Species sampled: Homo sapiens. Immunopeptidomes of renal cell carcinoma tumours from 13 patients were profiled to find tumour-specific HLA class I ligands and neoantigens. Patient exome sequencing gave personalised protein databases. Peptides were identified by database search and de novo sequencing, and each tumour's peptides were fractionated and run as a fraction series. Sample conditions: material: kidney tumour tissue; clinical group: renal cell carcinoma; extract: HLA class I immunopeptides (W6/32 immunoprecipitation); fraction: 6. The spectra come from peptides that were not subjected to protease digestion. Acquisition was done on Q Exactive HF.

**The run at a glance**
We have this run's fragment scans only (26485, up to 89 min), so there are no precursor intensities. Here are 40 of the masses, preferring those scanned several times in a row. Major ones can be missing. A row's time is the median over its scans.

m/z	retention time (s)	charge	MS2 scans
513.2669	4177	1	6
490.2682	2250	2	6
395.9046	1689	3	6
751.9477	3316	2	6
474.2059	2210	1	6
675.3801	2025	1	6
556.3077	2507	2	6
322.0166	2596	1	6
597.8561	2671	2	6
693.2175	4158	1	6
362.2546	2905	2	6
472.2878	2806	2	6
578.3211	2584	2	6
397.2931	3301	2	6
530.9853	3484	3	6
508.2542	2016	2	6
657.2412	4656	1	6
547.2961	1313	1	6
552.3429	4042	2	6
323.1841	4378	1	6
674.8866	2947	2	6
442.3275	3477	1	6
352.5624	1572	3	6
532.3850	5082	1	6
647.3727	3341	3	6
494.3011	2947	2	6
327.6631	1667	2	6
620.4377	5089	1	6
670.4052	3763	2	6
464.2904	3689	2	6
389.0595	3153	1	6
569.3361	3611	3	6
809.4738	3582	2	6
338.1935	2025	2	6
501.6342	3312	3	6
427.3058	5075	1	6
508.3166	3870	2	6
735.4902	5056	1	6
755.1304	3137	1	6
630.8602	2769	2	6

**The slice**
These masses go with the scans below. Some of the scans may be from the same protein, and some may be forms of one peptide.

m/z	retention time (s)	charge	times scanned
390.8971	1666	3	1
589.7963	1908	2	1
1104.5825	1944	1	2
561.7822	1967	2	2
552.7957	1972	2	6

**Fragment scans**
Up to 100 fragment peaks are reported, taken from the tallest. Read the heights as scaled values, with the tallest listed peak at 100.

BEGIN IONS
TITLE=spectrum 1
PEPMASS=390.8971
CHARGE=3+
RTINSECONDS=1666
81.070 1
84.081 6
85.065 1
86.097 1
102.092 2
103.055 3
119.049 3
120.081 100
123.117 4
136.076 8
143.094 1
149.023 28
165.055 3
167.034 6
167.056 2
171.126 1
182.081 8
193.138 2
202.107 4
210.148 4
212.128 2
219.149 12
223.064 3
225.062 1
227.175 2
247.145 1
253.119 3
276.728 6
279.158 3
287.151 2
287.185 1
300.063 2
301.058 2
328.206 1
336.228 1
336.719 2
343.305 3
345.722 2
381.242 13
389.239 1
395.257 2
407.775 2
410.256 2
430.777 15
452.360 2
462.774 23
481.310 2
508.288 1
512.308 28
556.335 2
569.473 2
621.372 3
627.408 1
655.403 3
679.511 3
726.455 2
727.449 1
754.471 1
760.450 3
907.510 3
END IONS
First choice: FVFRIRVAY, 0.99
Marked peaks: 86.097 -> imm(L/I), 120.081 -> imm(F), 136.076 -> imm(Y), 182.081 -> y1+, 219.149 -> a2+, 247.145 -> b2+, 253.119 -> y2+, 389.239 -> y6++, 410.256 -> b6++, 462.774 -> y7++, 508.288 -> y4+, 512.308 -> y8++, 621.372 -> y5+, 760.450 -> y6-NH3+, 907.510 -> y7-NH3+

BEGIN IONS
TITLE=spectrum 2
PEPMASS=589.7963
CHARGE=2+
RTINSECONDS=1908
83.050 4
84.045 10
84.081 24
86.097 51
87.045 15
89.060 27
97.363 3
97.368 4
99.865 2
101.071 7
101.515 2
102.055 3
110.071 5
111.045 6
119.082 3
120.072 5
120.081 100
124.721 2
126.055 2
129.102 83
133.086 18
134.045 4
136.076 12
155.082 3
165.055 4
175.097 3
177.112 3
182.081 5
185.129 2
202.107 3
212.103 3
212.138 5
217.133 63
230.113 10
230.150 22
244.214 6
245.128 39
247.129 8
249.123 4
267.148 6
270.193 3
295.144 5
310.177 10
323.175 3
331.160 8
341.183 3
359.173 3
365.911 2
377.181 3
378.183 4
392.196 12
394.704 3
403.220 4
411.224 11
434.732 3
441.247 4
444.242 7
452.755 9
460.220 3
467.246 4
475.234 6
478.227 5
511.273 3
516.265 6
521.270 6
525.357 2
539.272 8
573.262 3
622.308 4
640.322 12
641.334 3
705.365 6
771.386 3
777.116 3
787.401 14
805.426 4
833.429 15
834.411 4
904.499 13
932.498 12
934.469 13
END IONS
First choice: FPFFTQTKY, 0.99
Marked peaks: 84.045 -> imm(Q-NH3), 84.081 -> imm(K-NH3), 101.071 -> imm(Q), 120.081 -> imm(F), 136.076 -> imm(Y), 182.081 -> y1+, 217.133 -> a2+, 245.128 -> b2+, 310.177 -> y2+, 331.160 -> internal TQT, 359.173 -> internal FTQ-H2O, 377.181 -> internal FTQ, 392.196 -> b3+, 411.224 -> y3+, 478.227 -> internal FTQT, 511.273 -> a4+, 516.265 -> y8++, 521.270 -> y4-H2O+, 539.272 -> b4+, 622.308 -> b5-H2O+, 787.401 -> y6+, 934.469 -> y7+

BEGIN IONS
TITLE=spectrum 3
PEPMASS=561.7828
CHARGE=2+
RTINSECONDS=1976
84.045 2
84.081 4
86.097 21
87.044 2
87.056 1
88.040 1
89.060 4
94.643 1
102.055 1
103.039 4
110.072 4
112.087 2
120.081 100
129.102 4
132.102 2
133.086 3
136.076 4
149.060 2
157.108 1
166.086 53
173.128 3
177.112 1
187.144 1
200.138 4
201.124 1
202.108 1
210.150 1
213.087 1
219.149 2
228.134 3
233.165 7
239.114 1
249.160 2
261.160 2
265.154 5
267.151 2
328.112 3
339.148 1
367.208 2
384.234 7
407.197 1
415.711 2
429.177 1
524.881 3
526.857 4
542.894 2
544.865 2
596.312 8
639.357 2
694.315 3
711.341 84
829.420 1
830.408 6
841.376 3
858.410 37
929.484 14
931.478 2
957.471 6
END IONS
First choice: NLRPDDFVF, 0.99
Marked peaks: 86.097 -> imm(L/I), 87.056 -> a1+, 88.040 -> imm(D), 112.087 -> imm(R-NH3), 120.081 -> imm(F), 166.086 -> y1+, 200.138 -> a2+, 213.087 -> internal PD, 228.134 -> b2+, 265.154 -> y2+, 328.112 -> internal PDD, 367.208 -> b3-NH3+, 384.234 -> b3+, 596.312 -> b5+, 694.315 -> b6-NH3+, 711.341 -> b6+, 841.376 -> b7-NH3+, 858.410 -> b7+, 929.484 -> a8+, 957.471 -> b8+

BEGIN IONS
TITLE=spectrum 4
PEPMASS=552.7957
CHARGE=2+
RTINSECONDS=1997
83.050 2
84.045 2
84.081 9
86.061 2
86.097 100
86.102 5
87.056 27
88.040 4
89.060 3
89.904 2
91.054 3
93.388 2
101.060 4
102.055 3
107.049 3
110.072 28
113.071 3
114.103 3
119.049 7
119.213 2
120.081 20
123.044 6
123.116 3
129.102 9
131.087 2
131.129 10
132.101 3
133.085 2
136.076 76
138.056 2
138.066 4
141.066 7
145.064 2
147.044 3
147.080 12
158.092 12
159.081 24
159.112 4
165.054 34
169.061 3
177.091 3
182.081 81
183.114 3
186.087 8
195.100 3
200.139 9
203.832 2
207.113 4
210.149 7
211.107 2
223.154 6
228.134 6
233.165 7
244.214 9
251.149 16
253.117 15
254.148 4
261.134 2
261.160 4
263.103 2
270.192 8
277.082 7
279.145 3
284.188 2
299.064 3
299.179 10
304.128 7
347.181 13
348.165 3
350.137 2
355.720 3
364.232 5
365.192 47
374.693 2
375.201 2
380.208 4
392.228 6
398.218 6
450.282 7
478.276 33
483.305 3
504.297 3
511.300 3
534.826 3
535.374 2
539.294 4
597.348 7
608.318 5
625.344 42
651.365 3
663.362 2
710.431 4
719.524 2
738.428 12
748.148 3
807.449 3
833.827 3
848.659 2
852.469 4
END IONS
First choice: NLHLFINAY, 0.99
Marked peaks: 86.097 -> imm(L/I), 87.056 -> a1+, 110.072 -> imm(H), 120.081 -> imm(F), 136.076 -> imm(Y), 158.092 -> internal NA-CO, 182.081 -> y1+, 186.087 -> internal NA, 200.139 -> a2+, 211.107 -> b2-NH3+, 223.154 -> internal LH-CO, 228.134 -> b2+, 233.165 -> internal LF-CO, 251.149 -> internal LH, 253.117 -> y2+, 261.160 -> internal LF, 347.181 -> b3-H2O+, 348.165 -> b3-NH3+, 350.137 -> y3-NH3+, 364.232 -> internal LHL, 365.192 -> b3+, 375.201 -> internal FIN, 398.218 -> internal HLF, 450.282 -> a4+, 478.276 -> b4+, 511.300 -> internal LHLF, 597.348 -> a5+, 608.318 -> b5-NH3+, 625.344 -> b5+, 710.431 -> a6+, 738.428 -> b6+, 852.469 -> b7+

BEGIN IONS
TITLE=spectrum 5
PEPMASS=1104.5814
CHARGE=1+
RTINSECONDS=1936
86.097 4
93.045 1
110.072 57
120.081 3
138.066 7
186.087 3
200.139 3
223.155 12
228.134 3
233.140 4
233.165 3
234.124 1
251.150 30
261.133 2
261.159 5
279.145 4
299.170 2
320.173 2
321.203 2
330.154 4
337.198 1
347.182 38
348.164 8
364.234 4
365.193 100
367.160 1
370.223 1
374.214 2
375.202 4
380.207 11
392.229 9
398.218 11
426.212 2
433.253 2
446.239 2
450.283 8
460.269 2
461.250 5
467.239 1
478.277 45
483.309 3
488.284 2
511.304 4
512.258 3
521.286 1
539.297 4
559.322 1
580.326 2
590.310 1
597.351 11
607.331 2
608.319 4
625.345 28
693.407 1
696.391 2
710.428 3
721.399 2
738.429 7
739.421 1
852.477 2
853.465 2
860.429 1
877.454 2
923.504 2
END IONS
The same neutral mass as scan 4, in a different charge state. Shared peaks include scan 4's b2+, b3+, b4+, b5+, b6+ and b7+.
First choice: NLHLFINAY, 0.99
Marked peaks: 86.097 -> imm(L/I), 110.072 -> imm(H), 120.081 -> imm(F), 186.087 -> internal NA, 200.139 -> a2+, 223.155 -> internal LH-CO, 228.134 -> b2+, 233.165 -> internal LF-CO, 251.150 -> internal LH, 261.159 -> internal LF, 299.170 -> internal INA, 337.198 -> a3+, 364.234 -> internal LHL, 365.193 -> b3+, 367.160 -> y3+, 375.202 -> internal FIN, 398.218 -> internal HLF, 446.239 -> internal FINA, 450.283 -> a4+, 460.269 -> b4-H2O+, 461.250 -> b4-NH3+, 478.277 -> b4+, 488.284 -> internal LFIN, 511.304 -> internal LHLF, 597.351 -> a5+, 607.331 -> b5-H2O+, 608.319 -> b5-NH3+, 625.345 -> b5+, 721.399 -> b6-NH3+, 738.429 -> b6+, 852.477 -> b7+, 860.429 -> y7-NH3+, 877.454 -> y7+, 923.504 -> b8+

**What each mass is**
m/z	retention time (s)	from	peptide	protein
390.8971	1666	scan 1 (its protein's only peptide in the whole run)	FVFRIRVAY	NOL6 (rests on one peptide)
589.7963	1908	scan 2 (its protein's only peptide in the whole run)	FPFFTQTKY	CDH5 (rests on one peptide)
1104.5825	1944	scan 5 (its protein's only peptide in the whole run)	NLHLFINAY	NDRG1 (rests on one peptide)
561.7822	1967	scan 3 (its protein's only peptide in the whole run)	NLRPDDFVF	LAMA5 (rests on one peptide)
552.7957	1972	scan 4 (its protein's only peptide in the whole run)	NLHLFINAY	NDRG1 (rests on one peptide)